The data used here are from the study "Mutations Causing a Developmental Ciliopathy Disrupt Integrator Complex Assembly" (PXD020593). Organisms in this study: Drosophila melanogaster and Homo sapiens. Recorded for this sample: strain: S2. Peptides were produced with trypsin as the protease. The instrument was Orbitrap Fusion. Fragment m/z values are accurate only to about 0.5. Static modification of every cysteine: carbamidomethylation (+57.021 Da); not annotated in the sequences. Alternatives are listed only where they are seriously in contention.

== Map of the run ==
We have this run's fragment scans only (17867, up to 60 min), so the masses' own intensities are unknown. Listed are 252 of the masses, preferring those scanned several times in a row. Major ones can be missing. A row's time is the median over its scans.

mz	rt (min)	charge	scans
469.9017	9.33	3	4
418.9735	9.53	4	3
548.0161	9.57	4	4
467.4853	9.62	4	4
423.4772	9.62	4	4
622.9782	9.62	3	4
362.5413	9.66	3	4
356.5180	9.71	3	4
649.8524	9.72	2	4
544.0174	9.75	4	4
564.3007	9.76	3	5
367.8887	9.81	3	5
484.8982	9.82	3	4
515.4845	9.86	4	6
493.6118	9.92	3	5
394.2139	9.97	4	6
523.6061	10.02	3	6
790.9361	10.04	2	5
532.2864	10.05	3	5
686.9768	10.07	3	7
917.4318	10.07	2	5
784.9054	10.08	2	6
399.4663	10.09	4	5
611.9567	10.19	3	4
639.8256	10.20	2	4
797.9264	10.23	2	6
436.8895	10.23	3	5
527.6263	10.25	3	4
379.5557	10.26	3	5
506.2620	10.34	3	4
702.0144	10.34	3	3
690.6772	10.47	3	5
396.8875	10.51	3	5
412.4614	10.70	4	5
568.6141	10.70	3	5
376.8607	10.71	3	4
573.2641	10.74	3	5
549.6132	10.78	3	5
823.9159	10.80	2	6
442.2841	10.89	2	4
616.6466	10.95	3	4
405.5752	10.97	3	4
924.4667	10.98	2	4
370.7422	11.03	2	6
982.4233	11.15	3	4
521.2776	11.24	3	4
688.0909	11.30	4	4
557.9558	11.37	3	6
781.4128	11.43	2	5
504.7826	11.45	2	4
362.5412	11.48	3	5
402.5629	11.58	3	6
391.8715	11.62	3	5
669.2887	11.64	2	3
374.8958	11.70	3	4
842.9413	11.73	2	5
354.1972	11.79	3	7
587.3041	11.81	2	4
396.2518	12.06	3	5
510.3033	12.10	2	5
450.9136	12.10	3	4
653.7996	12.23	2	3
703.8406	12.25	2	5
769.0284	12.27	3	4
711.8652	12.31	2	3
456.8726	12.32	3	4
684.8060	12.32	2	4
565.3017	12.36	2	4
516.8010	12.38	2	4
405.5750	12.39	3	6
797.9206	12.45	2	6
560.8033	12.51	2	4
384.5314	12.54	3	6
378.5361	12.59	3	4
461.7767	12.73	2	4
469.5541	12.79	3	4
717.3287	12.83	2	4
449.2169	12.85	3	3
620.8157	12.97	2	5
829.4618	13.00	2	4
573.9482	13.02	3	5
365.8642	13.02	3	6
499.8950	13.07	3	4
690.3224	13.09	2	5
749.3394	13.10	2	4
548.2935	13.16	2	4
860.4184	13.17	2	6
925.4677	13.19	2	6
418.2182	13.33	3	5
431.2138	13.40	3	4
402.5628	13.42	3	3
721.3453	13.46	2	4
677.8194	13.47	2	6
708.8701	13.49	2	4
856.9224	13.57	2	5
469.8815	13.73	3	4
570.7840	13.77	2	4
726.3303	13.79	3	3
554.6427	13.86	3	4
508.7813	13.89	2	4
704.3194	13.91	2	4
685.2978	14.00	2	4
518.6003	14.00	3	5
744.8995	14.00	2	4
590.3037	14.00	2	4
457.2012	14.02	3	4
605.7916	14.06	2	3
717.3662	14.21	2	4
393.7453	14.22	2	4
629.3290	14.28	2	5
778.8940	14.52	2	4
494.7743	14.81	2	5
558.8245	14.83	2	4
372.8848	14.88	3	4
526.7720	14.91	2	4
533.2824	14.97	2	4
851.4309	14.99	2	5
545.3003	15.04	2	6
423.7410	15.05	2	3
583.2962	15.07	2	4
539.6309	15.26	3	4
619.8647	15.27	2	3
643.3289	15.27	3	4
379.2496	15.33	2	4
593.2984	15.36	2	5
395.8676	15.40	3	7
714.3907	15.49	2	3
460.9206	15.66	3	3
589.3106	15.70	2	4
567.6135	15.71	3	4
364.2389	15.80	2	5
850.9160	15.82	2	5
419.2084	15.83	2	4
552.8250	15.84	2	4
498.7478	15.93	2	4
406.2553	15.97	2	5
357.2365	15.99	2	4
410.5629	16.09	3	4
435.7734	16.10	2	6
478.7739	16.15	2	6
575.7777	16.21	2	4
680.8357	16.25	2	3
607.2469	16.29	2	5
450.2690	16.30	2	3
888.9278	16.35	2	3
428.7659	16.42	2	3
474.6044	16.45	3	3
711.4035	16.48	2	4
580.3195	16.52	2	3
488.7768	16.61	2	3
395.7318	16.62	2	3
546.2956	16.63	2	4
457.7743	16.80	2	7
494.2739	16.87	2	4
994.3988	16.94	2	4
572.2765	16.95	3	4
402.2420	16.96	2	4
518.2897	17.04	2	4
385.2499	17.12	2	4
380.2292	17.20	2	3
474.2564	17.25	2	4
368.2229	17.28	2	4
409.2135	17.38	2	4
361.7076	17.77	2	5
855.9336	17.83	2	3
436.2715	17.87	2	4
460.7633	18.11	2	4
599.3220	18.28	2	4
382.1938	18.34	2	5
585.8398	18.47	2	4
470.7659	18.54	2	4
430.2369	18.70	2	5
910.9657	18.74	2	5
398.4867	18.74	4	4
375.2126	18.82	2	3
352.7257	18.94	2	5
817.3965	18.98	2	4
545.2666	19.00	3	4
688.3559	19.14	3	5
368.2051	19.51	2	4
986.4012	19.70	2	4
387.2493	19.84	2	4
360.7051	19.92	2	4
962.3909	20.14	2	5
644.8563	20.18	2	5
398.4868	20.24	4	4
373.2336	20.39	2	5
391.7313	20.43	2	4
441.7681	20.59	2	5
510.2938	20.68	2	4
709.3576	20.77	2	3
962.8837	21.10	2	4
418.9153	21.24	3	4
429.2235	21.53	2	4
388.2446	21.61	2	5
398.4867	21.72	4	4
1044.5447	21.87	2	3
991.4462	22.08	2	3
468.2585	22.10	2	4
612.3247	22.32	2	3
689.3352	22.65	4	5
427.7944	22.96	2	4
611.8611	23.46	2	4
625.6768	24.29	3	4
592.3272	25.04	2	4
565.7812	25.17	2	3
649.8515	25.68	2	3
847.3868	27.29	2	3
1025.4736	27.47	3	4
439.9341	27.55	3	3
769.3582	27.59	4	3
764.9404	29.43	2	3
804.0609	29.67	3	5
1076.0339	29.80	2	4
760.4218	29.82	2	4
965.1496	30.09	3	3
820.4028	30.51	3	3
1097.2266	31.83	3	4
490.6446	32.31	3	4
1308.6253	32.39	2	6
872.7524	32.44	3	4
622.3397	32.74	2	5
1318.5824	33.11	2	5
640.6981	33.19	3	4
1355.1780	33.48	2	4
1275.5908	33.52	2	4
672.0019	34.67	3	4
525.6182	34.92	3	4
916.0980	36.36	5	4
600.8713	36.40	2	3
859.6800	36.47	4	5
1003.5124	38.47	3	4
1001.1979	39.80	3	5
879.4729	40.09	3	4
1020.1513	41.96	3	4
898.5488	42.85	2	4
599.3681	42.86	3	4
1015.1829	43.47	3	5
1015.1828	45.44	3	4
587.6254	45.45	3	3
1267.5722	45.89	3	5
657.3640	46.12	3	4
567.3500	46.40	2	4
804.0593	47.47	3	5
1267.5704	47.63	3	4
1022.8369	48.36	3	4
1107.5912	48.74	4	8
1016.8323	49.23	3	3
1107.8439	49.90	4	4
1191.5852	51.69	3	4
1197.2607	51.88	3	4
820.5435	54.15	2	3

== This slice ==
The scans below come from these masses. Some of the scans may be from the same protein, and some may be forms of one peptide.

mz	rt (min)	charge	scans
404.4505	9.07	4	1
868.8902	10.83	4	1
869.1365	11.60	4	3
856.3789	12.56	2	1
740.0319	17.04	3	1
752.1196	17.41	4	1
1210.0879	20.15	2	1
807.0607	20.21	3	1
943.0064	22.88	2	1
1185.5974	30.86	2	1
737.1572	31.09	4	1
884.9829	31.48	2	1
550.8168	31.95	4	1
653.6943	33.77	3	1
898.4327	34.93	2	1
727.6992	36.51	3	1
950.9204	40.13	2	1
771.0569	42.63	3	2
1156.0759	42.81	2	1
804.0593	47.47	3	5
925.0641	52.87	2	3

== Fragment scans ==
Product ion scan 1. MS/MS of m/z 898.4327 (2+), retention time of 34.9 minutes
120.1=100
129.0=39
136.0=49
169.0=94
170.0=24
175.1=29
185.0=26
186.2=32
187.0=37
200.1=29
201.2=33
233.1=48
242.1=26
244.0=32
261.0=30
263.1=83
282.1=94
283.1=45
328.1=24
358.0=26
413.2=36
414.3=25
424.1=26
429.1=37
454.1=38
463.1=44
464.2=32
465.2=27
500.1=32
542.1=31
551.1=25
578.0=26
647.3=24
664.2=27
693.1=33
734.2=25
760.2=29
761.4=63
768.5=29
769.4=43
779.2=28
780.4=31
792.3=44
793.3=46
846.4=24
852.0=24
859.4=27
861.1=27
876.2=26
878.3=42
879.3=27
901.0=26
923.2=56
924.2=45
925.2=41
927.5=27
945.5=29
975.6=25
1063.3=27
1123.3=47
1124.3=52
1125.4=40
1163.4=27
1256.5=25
Fragment ions: 923.2 y(7), 233.1 a(2), 1123.3 y(9), 463.1 y(3), 792.3 y(6), 429.1 b(4), 693.1 y(5), 542.1 b(5), 261.0 b(2), 760.2 b(7), 768.5 y(13)++, 175.1 y(1), 578.0 y(4), 358.0 b(3)
First choice: FLPALMSLMVDDQCR
Probability correct: 99%
Lower-ranked matches: nothing close
Source protein: Negative elongation factor B (NELF-B, Q9Y113)

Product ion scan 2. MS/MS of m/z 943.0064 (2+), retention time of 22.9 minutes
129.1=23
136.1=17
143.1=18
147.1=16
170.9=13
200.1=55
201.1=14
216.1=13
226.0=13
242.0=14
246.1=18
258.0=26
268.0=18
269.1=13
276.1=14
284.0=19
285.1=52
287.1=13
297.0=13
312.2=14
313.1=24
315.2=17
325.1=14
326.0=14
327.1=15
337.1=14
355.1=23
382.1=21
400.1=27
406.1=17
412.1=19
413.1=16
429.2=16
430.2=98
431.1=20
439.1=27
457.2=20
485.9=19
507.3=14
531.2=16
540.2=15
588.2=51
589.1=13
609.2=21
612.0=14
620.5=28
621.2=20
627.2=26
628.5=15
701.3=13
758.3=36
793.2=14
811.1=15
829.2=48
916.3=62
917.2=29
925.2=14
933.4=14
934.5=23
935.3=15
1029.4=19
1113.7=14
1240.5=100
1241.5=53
Fragment ions: 1240.5 y(13), 430.2 y(4), 916.3 y(10), 200.1 b(3), 1241.5 y(13) isotope, 285.1 a(4), 588.2 y(6), 829.2 y(9), 758.3 y(8), 917.2 y(10) isotope, 439.1 b(6)-H2O, 400.1 b(5), 627.2 b(8)-H2O, 313.1 b(4), 129.1 y(1)-H2O, 382.1 b(5)-H2O, 431.1 y(4) isotope, 457.2 b(6), 412.1 y(4)-H2O, 1029.4 y(11), 246.1 y(2), 143.1 b(2), 531.2 y(5), 147.1 y(1), 429.2 a(6), 589.1 y(6) isotope, 701.3 y(7)
First choice: AAGLSGSTPNLSAGLGTPSVK
Probability correct: 99%
Lower-ranked matches: nothing close
Source protein: Protein tramtrack, beta isoform (ttk, P17789)

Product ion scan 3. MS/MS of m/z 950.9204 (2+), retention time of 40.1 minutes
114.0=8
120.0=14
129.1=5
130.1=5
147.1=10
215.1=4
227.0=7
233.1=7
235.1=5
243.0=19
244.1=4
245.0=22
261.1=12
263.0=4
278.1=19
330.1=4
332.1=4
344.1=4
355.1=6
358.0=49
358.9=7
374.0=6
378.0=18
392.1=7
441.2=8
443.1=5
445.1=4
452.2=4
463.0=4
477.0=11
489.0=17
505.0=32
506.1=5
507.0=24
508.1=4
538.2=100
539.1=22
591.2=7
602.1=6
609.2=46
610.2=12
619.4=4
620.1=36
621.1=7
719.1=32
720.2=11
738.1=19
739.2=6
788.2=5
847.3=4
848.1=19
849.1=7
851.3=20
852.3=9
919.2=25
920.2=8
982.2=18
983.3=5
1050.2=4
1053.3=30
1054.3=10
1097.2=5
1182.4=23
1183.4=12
Fragment ions: 538.2 y(4), 358.0 b(3), 609.2 y(5), 620.1 b(5), 505.0 b(4), 719.1 b(6), 1053.3 y(9), 919.2 b(8), 1182.4 y(10), 539.1 y(4) isotope, 851.3 y(7), 243.0 b(2), 278.1 y(2), 738.1 y(6), 848.1 b(7), 982.2 y(8), 120.0 imm(F), 610.2 y(5) isotope, 1183.4 y(10) isotope, 477.0 a(4), 1054.3 y(9) isotope, 147.1 y(1), 852.3 y(7) isotope, 114.0 b(1), 920.2 b(8) isotope, 441.2 y(3), 591.2 y(5)-H2O, 849.1 b(7) isotope, 358.9 b(3) isotope, 621.1 b(5) isotope, 739.2 y(6) isotope, 602.1 b(5)-H2O, 983.3 y(8) isotope, 506.1 b(4) isotope, 330.1 a(3), 215.1 a(2), 1050.2 b(9)
First choice: [+42.0106]-AEDFDVEAMLEAPYMK
Probability correct: 99%
Lower-ranked matches: nothing close
Source protein: Caper, isoform A (Caper, Q9VM49)

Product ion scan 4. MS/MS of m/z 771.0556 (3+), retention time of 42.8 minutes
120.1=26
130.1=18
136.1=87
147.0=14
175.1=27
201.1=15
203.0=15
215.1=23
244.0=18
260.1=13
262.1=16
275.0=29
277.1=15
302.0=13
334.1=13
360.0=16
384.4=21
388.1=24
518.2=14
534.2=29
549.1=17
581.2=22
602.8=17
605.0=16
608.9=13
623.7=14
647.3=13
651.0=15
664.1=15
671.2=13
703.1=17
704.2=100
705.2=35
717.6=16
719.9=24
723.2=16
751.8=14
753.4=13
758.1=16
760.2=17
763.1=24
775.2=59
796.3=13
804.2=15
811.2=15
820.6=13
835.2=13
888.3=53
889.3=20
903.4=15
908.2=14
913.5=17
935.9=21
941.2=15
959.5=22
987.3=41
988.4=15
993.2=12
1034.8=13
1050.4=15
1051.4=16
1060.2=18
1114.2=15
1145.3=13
Fragment ions: 704.2 y(6), 136.1 imm(Y), 775.2 y(7), 888.3 y(8), 987.3 y(9), 705.2 y(6) isotope, 275.0 b(2), 534.2 y(4), 175.1 y(1), 120.1 imm(F), 581.2 b(10)++ or b(5)-NH3, 360.0 a(3), 988.4 y(9) isotope, 203.0 y(3)++, 804.2 b(14)++, 647.3 y(5)
First choice: NCLPLDFMGLYVLAGLETER
Probability correct: 99%
Lower-ranked matches: nothing close
Source protein: Precocious dissociation of sisters 5, isoform A (pds5, A1Z8S6)

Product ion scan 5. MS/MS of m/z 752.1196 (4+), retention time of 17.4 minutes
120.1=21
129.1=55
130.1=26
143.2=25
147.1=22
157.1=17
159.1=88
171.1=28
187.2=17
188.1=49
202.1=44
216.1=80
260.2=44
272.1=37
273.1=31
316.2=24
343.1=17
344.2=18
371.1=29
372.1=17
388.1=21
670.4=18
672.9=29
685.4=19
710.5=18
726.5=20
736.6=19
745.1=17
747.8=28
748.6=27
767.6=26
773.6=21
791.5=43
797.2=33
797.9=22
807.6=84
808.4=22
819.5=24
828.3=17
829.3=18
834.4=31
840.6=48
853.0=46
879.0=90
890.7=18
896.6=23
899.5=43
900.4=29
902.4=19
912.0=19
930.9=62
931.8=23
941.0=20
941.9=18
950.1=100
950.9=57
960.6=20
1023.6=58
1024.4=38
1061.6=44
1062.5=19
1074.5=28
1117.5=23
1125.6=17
Fragment ions: 879.0 y(24)+++, 807.6 y(22)+++, 216.1 b(2), 930.9 y(26)+++, 129.1 y(1)-H2O, 188.1 a(2), 840.6 y(23)+++, 853.0 y(15)++, 260.2 y(2), 1061.6 y(19)++, 747.8 prec-H2O++++, 147.1 y(1), 960.6 y(17)++, 912.0 y(25)+++, 344.2 a(4), 1125.6 y(20)++
First choice: NTGVDVGLQSDSKPETTLNDKQDSTDLK
Probability correct: 90%
Lower-ranked matches: nothing close
Source protein: Eukaryotic translation initiation factor 4G1, isoform A (eIF4G1, O61380)

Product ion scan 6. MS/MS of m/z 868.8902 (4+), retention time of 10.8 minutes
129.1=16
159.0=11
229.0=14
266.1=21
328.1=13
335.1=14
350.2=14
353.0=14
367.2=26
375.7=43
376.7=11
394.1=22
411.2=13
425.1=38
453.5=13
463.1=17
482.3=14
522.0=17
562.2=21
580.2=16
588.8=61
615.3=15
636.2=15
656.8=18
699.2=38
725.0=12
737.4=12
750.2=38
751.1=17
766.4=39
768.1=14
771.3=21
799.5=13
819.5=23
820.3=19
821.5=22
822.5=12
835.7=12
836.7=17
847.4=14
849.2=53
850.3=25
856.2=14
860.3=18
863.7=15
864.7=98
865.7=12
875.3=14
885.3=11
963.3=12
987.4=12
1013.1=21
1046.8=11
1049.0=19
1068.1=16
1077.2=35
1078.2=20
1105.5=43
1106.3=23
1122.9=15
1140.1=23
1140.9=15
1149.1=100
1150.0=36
Fragment ions: 1149.1 y(22)++, 864.7 prec-H2O++++, 588.8 b(11)++, 849.2 b(7), 1105.5 y(21)++, 375.7 b(6)++, 766.4 y(22)+++, 699.2 y(6), 750.2 b(6), 425.1 b(7)++, 1077.2 y(20)++, 850.3 b(7) isotope, 394.1 b(3), 266.1 b(2), 1013.1 y(18)++, 562.2 y(5), 656.8 y(17)+++, 751.1 b(6) isotope, 463.1 y(4), 636.2 b(5), 615.3 y(10)++ or b(19)+++, 1122.9 b(23)++, 335.1 y(3), 350.2 y(6)++, 482.3 b(9)++, 453.5 b(8)++, 799.5 y(23)+++, 963.3 b(9), 159.0 imm(W), 885.3 y(7)
First choice: HQQQNNVGGNVSGGAGHSNGNNDENTWHVQTSK
Probability correct: 99%
Lower-ranked matches: nothing close
Source protein: Eukaryotic translation initiation factor 4G1, isoform A (eIF4G1, O61380)

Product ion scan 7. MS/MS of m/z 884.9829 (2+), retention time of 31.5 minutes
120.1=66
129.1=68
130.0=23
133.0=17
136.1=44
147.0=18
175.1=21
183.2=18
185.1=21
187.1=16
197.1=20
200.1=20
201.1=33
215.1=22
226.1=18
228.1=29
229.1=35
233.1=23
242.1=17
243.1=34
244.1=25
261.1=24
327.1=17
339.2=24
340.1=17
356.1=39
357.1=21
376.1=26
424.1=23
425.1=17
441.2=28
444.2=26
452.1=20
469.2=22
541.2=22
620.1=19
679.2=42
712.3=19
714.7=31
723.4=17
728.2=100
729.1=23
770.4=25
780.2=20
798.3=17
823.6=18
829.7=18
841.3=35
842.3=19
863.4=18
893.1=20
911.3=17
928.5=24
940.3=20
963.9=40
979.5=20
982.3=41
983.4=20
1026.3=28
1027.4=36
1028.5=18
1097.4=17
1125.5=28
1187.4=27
Fragment ions: 728.2 y(6), 129.1 y(1)-H2O, 356.1 b(4), 1027.4 y(9), 841.3 y(7), 243.1 y(2)-H2O, 228.1 b(2), 441.2 a(5), 1187.4 y(10), 339.2 b(4)-NH3, 261.1 y(2), 928.5 b(9), 729.1 y(6) isotope, 469.2 b(5), 452.1 b(5)-NH3, 940.3 y(8), 200.1 a(2), 842.3 y(7) isotope, 1028.5 y(9) isotope, 147.0 y(1), 911.3 b(9)-NH3
First choice: INAGLLCSVLPQLENK
Probability correct: 99%
Lower-ranked matches: nothing close
Source protein: Precocious dissociation of sisters 5, isoform A (pds5, A1Z8S6)

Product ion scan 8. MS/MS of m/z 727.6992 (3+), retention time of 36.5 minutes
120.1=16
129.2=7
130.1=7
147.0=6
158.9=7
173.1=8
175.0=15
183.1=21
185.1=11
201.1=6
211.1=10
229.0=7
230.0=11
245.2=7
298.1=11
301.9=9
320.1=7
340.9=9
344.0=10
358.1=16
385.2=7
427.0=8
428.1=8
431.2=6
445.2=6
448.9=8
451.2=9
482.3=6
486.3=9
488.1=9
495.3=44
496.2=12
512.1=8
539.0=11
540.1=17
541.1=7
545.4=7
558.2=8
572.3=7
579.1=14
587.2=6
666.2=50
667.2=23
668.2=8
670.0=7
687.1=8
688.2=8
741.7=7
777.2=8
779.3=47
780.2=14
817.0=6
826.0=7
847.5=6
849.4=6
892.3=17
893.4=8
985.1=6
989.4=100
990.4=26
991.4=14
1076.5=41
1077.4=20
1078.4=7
Fragment ions: 989.4 y(8), 666.2 y(5), 779.3 y(6), 1076.5 y(9), 990.4 y(8) isotope, 667.2 y(5) isotope, 1077.4 y(9) isotope, 540.1 b(5)-H2O, 892.3 y(7), 358.1 b(3), 120.1 imm(F), 175.0 y(1), 780.2 y(6) isotope, 579.1 y(4), 230.0 b(2), 539.0 y(9)++, 451.2 y(3), 340.9 b(3)-NH3, 688.2 b(6)-NH3, 428.1 b(4)-NH3, 893.4 y(7) isotope, 687.1 b(6)-H2O, 427.0 b(4)-H2O, 558.2 b(5), 445.2 b(4)
First choice: DNQSLFGDEVSPLLSQYIR
Probability correct: 99%
Lower-ranked matches: nothing close
Source protein: Negative elongation factor B (NELF-B, Q9Y113)

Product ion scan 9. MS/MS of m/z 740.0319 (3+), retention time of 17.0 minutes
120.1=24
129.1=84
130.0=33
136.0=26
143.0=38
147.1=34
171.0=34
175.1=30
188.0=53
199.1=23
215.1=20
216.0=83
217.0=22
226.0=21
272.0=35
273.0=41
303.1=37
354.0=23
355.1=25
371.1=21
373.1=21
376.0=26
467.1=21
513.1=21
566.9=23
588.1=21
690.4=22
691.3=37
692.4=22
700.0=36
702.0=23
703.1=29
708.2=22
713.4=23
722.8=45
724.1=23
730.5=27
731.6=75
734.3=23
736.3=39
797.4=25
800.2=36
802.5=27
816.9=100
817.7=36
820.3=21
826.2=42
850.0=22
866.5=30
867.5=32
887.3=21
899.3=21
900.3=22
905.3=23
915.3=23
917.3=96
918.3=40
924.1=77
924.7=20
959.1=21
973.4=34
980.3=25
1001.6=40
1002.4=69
Compared with scan 5, the neutral mass is about 787.38 Da lighter. Recurring here: that scan's b(2) and y(1). Shifted by that mass, divided by the ion's charge: scan 5's y(17)++ to 566.9 (y(10)++ here), y(20)++ to 731.6 (y(13)++ here).
Fragment ions: 816.9 y(15)++, 917.3 y(8), 129.1 y(1)-H2O, 216.0 b(2), 924.1 y(17)++, 731.6 y(13)++, 1002.4 y(19)++, 188.0 a(2), 273.0 b(3), 918.3 y(8) isotope, 691.3 y(6), 700.0 b(14)++, 147.1 y(1), 973.4 y(18)++, 866.5 y(16)++ or b(9)-H2O, 376.0 y(3), 355.1 b(4)-NH3, 566.9 y(10)++, 702.0 y(20)+++, 199.1 b(2)-NH3, 734.3 prec-H2O+++, 900.3 y(8)-NH3, 899.3 y(8)-H2O, 820.3 y(7)
First choice: NTGVDVGLQSDSKPETTLNDK
Probability correct: 99%
Lower-ranked matches: nothing close
Source protein: Eukaryotic translation initiation factor 4G1, isoform A (eIF4G1, O61380)

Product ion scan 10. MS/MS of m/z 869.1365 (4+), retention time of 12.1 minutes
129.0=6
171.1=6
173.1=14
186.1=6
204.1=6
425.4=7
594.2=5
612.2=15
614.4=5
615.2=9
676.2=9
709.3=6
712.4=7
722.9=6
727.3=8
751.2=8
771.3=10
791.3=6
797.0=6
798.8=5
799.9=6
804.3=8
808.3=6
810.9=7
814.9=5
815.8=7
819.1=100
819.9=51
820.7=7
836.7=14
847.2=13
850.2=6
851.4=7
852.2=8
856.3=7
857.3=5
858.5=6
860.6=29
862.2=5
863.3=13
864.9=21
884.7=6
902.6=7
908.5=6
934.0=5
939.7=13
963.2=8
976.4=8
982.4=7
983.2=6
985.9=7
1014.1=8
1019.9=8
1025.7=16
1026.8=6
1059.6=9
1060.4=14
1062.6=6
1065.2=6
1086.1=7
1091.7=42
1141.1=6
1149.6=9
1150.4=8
Fragment ions: none made
First choice: none found

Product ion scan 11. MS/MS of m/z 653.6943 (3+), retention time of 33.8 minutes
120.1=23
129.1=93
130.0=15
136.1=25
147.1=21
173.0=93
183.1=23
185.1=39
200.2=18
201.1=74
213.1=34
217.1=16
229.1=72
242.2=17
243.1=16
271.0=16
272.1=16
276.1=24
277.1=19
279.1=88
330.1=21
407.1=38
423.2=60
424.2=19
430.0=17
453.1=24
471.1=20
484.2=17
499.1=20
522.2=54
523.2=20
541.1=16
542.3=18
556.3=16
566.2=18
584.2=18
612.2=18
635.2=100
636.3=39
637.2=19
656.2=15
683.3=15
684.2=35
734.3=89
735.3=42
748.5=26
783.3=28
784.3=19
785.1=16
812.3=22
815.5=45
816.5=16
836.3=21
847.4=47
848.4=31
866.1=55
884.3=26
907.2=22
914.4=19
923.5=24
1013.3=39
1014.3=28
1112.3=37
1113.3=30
Fragment ions: 635.2 y(5), 129.1 y(1)-H2O, 734.3 y(6), 201.1 a(2), 229.1 b(2), 423.2 y(3), 866.1 y(15)++, 522.2 y(4), 847.4 y(7), 815.5 y(14)++, 735.3 y(6) isotope, 636.3 y(5) isotope, 1013.3 b(9), 1112.3 b(10), 848.4 y(7) isotope, 1113.3 b(10) isotope, 1014.3 b(9) isotope, 884.3 b(8), 276.1 y(2), 923.5 y(16)++, 120.1 imm(F), 330.1 b(3), 147.1 y(1), 523.2 y(4) isotope, 914.4 y(16)-H2O++, 424.2 y(3) isotope
First choice: IDTPDKVDEVIVLVFEK
Probability correct: 99%
Lower-ranked matches: nothing close
Source protein: Eukaryotic translation initiation factor 4G1, isoform A (eIF4G1, O61380)

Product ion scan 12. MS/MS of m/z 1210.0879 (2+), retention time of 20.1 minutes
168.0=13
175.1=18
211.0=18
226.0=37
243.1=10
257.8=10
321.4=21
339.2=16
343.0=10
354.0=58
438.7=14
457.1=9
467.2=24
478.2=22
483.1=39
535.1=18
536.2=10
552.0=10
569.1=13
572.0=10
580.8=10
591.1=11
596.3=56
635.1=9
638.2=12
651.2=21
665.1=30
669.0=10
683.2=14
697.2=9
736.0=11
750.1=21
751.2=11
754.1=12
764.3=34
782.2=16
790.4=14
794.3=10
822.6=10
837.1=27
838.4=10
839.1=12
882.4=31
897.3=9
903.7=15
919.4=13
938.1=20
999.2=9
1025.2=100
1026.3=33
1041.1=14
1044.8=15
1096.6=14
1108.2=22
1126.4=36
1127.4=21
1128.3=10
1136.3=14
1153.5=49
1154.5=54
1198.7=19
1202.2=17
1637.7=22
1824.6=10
Fragment ions: 1025.2 y(10), 596.3 b(5), 1153.5 y(22)++, 1126.4 y(11), 764.3 b(7)-H2O, 1026.3 y(10) isotope, 665.1 b(6)-H2O, 837.1 y(8), 467.2 b(4), 478.2 y(4), 1637.7 y(16), 750.1 y(7), 1127.4 y(11) isotope, 938.1 y(9), 535.1 y(5), 211.0 b(2), 175.1 y(1), 339.2 b(3), 782.2 b(7), 1041.1 y(20)++, 683.2 b(6), 839.1 b(8), 751.2 y(7) isotope
First choice: IPQQESVGLNNLTSTSSQGSESR
Probability correct: 99%
Lower-ranked matches: nothing close
Source protein: Eukaryotic translation initiation factor 4G1, isoform A (eIF4G1, O61380)

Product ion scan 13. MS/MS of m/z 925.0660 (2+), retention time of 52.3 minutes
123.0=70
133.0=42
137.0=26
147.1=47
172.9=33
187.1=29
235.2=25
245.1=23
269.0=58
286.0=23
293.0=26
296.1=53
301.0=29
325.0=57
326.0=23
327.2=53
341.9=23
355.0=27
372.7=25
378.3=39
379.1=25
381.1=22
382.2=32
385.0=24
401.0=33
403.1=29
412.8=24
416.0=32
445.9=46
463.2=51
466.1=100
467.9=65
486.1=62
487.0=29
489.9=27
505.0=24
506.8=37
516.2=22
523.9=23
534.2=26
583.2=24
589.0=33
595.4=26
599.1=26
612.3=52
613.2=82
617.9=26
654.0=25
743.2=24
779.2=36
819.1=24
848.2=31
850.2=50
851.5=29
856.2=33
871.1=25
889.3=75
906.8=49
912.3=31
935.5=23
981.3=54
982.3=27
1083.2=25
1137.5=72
Fragment ions: none made
First choice: none found

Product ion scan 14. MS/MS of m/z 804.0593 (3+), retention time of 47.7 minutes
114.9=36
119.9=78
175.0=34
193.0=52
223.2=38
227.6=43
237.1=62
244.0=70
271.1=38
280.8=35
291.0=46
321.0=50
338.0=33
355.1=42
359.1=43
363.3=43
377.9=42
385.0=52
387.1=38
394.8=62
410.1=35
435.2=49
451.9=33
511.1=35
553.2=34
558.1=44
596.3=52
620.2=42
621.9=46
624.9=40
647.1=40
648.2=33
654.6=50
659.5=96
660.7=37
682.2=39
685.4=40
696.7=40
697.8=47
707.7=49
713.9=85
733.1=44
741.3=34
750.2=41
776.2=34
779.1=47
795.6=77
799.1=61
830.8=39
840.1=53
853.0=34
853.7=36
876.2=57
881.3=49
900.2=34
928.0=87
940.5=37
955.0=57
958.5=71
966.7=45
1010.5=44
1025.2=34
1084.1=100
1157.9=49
Fragment ions: none made
First choice: not identified

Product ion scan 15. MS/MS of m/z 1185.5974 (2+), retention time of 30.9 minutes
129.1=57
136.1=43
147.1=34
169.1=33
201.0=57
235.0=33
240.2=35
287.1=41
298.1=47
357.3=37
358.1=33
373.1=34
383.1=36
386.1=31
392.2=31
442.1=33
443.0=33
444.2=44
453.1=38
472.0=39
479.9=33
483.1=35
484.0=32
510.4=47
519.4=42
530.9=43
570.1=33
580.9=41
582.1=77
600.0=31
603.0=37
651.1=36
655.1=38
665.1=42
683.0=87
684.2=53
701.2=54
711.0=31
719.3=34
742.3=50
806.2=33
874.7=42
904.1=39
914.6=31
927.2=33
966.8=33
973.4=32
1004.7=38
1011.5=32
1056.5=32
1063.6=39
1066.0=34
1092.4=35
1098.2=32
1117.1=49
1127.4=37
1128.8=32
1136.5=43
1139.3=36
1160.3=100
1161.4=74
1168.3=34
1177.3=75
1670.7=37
Fragment ions: 1160.3 y(10), 582.1 b(7)-H2O, 1161.4 y(10) isotope, 701.2 b(8), 444.2 y(4), 1063.6 y(9), 453.1 b(6)-H2O, 357.3 y(3), 1139.3 b(12), 147.1 y(1), 600.0 b(7)
First choice: IGTGAAETPVIEAPPMEFDSPLK
Probability correct: 90%
Lower-ranked matches: nothing close
Source protein: Negative elongation factor B (NELF-B, Q9Y113)

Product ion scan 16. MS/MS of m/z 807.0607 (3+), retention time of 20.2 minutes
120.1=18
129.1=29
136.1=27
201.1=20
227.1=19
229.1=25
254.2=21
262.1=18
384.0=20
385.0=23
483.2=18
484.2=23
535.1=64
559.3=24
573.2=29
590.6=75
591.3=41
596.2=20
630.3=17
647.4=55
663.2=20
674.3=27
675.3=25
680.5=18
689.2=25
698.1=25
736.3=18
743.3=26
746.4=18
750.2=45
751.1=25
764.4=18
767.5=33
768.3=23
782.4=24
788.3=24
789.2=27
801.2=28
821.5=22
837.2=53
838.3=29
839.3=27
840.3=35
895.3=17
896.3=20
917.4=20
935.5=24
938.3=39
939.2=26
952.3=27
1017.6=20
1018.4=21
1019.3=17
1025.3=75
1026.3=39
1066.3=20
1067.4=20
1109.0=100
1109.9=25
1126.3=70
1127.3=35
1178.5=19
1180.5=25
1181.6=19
The same neutral mass as scan 12, at another charge and at about the same time. Recurring here: that scan's b(5), y(5), y(7), y(8), y(9), y(10) and y(11).
Fragment ions: 1025.3 y(10), 590.6 b(11)++, 1126.3 y(11), 535.1 y(5), 647.4 b(12)++, 837.2 y(8), 750.2 y(7), 1026.3 y(10) isotope, 938.3 y(9), 1127.3 y(11) isotope, 838.3 y(8) isotope, 801.2 prec-H2O+++, 952.3 b(9), 939.2 y(9) isotope, 751.1 y(7) isotope, 1180.5 b(11), 596.2 b(5), 1066.3 b(10), 663.2 y(6), 1181.6 b(11) isotope, 262.1 y(2)
First choice: IPQQESVGLNNLTSTSSQGSESR
Probability correct: 99%
Lower-ranked matches: nothing close
Source protein: Eukaryotic translation initiation factor 4G1, isoform A (eIF4G1, O61380)

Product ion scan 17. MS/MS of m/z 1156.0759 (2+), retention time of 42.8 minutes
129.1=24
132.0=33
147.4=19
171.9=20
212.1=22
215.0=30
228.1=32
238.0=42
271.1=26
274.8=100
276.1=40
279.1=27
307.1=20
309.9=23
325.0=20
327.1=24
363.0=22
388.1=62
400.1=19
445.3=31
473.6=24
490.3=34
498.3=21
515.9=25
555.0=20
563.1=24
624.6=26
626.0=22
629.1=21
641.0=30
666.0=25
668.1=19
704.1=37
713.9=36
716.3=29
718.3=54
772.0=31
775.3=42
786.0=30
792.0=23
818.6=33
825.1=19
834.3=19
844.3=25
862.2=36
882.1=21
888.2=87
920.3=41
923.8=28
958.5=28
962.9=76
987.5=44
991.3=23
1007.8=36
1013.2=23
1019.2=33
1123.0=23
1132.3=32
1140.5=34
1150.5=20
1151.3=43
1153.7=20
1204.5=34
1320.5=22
Same neutral mass as scan 4, in a different charge state and at about the same time. The peaks in common include scan 4's b(2), y(6), y(7), y(8) and y(9).
Fragment ions: 274.8 b(2), 888.2 y(8), 388.1 b(3), 987.5 y(9), 775.3 y(7), 704.1 y(6), 1019.2 y(18)++, 991.3 b(8), 1320.5 y(12), 629.1 y(5)-H2O, 1150.5 y(10)
First choice: NCLPLDFMGLYVLAGLETER
Probability correct: 90%
Lower-ranked matches: nothing close
Source protein: Precocious dissociation of sisters 5, isoform A (pds5, A1Z8S6)

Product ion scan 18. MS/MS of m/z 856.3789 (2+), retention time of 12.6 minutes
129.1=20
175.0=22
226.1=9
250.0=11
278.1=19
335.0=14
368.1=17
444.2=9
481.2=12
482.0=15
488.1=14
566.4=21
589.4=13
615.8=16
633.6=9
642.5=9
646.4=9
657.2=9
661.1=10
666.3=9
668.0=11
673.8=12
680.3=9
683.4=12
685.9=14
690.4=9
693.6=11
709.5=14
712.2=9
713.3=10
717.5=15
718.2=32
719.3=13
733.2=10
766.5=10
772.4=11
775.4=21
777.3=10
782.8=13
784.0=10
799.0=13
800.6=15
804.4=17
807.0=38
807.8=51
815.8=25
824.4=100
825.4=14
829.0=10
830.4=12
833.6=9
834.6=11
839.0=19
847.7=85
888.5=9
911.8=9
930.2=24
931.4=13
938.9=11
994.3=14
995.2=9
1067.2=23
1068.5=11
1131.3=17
Fragment ions: 847.7 prec-H2O++, 718.2 y(6) or b(6), 175.0 y(1), 278.1 b(2), 1131.3 y(9), 615.8 y(10)++, 482.0 b(4), 488.1 y(4), 994.3 y(8) or b(8), 335.0 b(3), 250.0 a(2)
First choice: NYGFVHM[+15.9949]ETEQQGR
Probability correct: 99%
Lower-ranked matches: nothing close
Source protein: RNA-binding protein lark (lark, Q94901)

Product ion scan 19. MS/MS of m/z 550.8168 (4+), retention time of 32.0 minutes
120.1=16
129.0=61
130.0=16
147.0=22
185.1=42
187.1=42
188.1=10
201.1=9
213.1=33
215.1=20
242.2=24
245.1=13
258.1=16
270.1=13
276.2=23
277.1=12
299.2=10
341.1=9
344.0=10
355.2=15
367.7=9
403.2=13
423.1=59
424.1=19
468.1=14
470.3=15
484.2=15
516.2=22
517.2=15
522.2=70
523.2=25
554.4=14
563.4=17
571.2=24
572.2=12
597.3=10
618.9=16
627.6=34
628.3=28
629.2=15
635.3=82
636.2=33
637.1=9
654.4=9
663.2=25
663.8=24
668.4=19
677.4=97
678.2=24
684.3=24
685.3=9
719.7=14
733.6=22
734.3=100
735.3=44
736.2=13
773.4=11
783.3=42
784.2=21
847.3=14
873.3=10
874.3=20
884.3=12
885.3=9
Relative to scan 11, this peptide measures about 241.18 Da heavier. Recurring here: scan 11's y(1), y(2), y(3), y(4), y(5), y(6) and y(7). Moved by the same mass: scan 11's b(2) to 470.3 (b(4) here), b(3) to 571.2 (b(5) here).
Fragment ions: 734.3 y(6), 677.4 b(12)++, 635.3 y(5), 522.2 y(4), 129.0 y(1)-H2O, 423.1 y(3), 735.3 y(6) isotope, 783.3 b(7) or b(14)++, 627.6 b(11)++, 636.2 y(5) isotope, 523.2 y(4) isotope, 242.2 b(2), 571.2 b(5), 276.2 y(2), 147.0 y(1), 668.4 b(6) or b(12)-H2O++, 424.1 y(3) isotope, 563.4 b(10)++, 120.1 imm(F), 470.3 b(4), 355.2 b(3), 847.3 y(7), 572.2 b(5) isotope
First choice: LKIDTPDKVDEVIVLVFEK
Probability correct: 99%
Lower-ranked matches: nothing close
Source protein: Eukaryotic translation initiation factor 4G1, isoform A (eIF4G1, O61380)

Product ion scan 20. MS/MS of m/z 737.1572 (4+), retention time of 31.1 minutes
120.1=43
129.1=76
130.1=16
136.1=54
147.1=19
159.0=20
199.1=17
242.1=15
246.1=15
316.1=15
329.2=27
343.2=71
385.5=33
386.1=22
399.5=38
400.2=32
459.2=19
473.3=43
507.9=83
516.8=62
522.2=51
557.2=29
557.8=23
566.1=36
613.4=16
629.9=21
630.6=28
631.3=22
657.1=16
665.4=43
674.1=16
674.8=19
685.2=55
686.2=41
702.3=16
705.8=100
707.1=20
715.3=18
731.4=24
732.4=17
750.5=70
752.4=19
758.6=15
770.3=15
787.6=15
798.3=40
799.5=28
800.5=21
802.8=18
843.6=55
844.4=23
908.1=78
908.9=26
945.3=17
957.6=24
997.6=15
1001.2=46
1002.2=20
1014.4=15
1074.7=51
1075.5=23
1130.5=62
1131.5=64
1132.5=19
Fragment ions: 908.1 y(17)++, 129.1 y(1)-H2O, 343.2 b(5)++, 750.5 y(14)++, 1131.5 b(9), 1130.5 y(10), 516.8 b(8)++, 843.6 y(16)++, 685.2 b(5), 136.1 imm(Y), 522.2 b(4), 1074.7 y(20)++, 1001.2 y(19)++, 120.1 imm(F), 473.3 b(7)++, 798.3 b(6), 957.6 y(18)++, 631.3 b(10)++, 629.9 y(11)++, 159.0 y(3)++, 1132.5 b(9) isotope, 674.8 b(11)++, 147.1 y(1), 752.4 b(13)++, 945.3 b(7), 1014.4 b(18)++ or b(8)-H2O, 246.1 y(2), 242.1 a(2), 770.3 a(6)
First choice: IRDHYIFSVESVGALKPDVIFLEAVK
Probability correct: 99%
Lower-ranked matches: nothing close
Source protein: DNA-directed RNA polymerases I and III subunit RPAC1 (Polr1C, Q9VMX3)

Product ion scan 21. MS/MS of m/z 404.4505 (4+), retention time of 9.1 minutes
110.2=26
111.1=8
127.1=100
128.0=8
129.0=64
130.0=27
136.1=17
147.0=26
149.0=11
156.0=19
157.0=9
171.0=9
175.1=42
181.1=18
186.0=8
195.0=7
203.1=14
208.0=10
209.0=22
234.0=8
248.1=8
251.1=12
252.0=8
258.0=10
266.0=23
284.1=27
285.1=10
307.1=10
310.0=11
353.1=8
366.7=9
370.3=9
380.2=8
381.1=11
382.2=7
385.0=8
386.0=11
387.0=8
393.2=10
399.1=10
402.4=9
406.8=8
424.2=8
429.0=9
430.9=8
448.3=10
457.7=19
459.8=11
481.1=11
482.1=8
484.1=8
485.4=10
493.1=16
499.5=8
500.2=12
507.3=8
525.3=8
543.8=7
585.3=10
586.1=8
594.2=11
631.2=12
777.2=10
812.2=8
Fragment ions: 129.0 y(1)-H2O, 175.1 a(2), 284.1 y(2), 110.2 imm(H), 147.0 y(1), 457.7 y(7)++, 493.1 y(8)++, 203.1 b(2), 594.2 y(10)++, 777.2 y(6), 543.8 y(9)++
First choice: AMQPTTAHNEHIHK
Probability correct: 99%
Lower-ranked matches: nothing close
Source protein: Negative elongation factor B (NELF-B, Q9Y113)

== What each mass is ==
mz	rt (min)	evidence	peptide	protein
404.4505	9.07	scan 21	AMQPTTAHNEHIHK	NELF-B
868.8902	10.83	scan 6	HQQQNNVGGNVSGGAGHSNGNNDENTWHVQTSK	eIF4G1
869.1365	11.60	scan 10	unknown	-
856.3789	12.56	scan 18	NYGFVHM[+15.9949]ETEQQGR	lark
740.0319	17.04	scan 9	NTGVDVGLQSDSKPETTLNDK	eIF4G1
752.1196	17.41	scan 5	NTGVDVGLQSDSKPETTLNDKQDSTDLK	eIF4G1
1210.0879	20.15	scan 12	IPQQESVGLNNLTSTSSQGSESR	eIF4G1
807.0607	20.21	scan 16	IPQQESVGLNNLTSTSSQGSESR	eIF4G1
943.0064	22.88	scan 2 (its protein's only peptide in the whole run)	AAGLSGSTPNLSAGLGTPSVK	ttk (rests on one peptide)
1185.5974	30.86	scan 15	IGTGAAETPVIEAPPMEFDSPLK	NELF-B
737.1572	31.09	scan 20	IRDHYIFSVESVGALKPDVIFLEAVK	Polr1C
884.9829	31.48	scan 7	INAGLLCSVLPQLENK	pds5
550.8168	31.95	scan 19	LKIDTPDKVDEVIVLVFEK	eIF4G1
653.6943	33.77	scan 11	IDTPDKVDEVIVLVFEK	eIF4G1
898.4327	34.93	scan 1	FLPALMSLMVDDQCR	NELF-B
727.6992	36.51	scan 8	DNQSLFGDEVSPLLSQYIR	NELF-B
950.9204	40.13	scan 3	[+42.0106]-AEDFDVEAMLEAPYMK	Caper
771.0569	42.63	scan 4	NCLPLDFMGLYVLAGLETER	pds5
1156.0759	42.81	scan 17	NCLPLDFMGLYVLAGLETER	pds5
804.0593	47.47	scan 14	unknown	-
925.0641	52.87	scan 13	unknown	-

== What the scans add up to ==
- Scans 1, 8, 15 and 21: 4 peptides of Negative elongation factor B (NELF-B, Q9Y113). These scans cover residues 161-179, 381-395, 538-551 and 560-582 of its 594 residues.
- Scans 4, 7 and 17: 2 peptides of Precocious dissociation of sisters 5, isoform A (pds5, A1Z8S6). These scans cover residues 256-271 and 956-975 of its 1218 residues.
- Scans 5, 6, 9, 11, 12, 16 and 19: 6 peptides of Eukaryotic translation initiation factor 4G1, isoform A (eIF4G1, O61380). These scans cover residues 273-295, 565-592, 775-793 and 1078-1110 of its 1666 residues.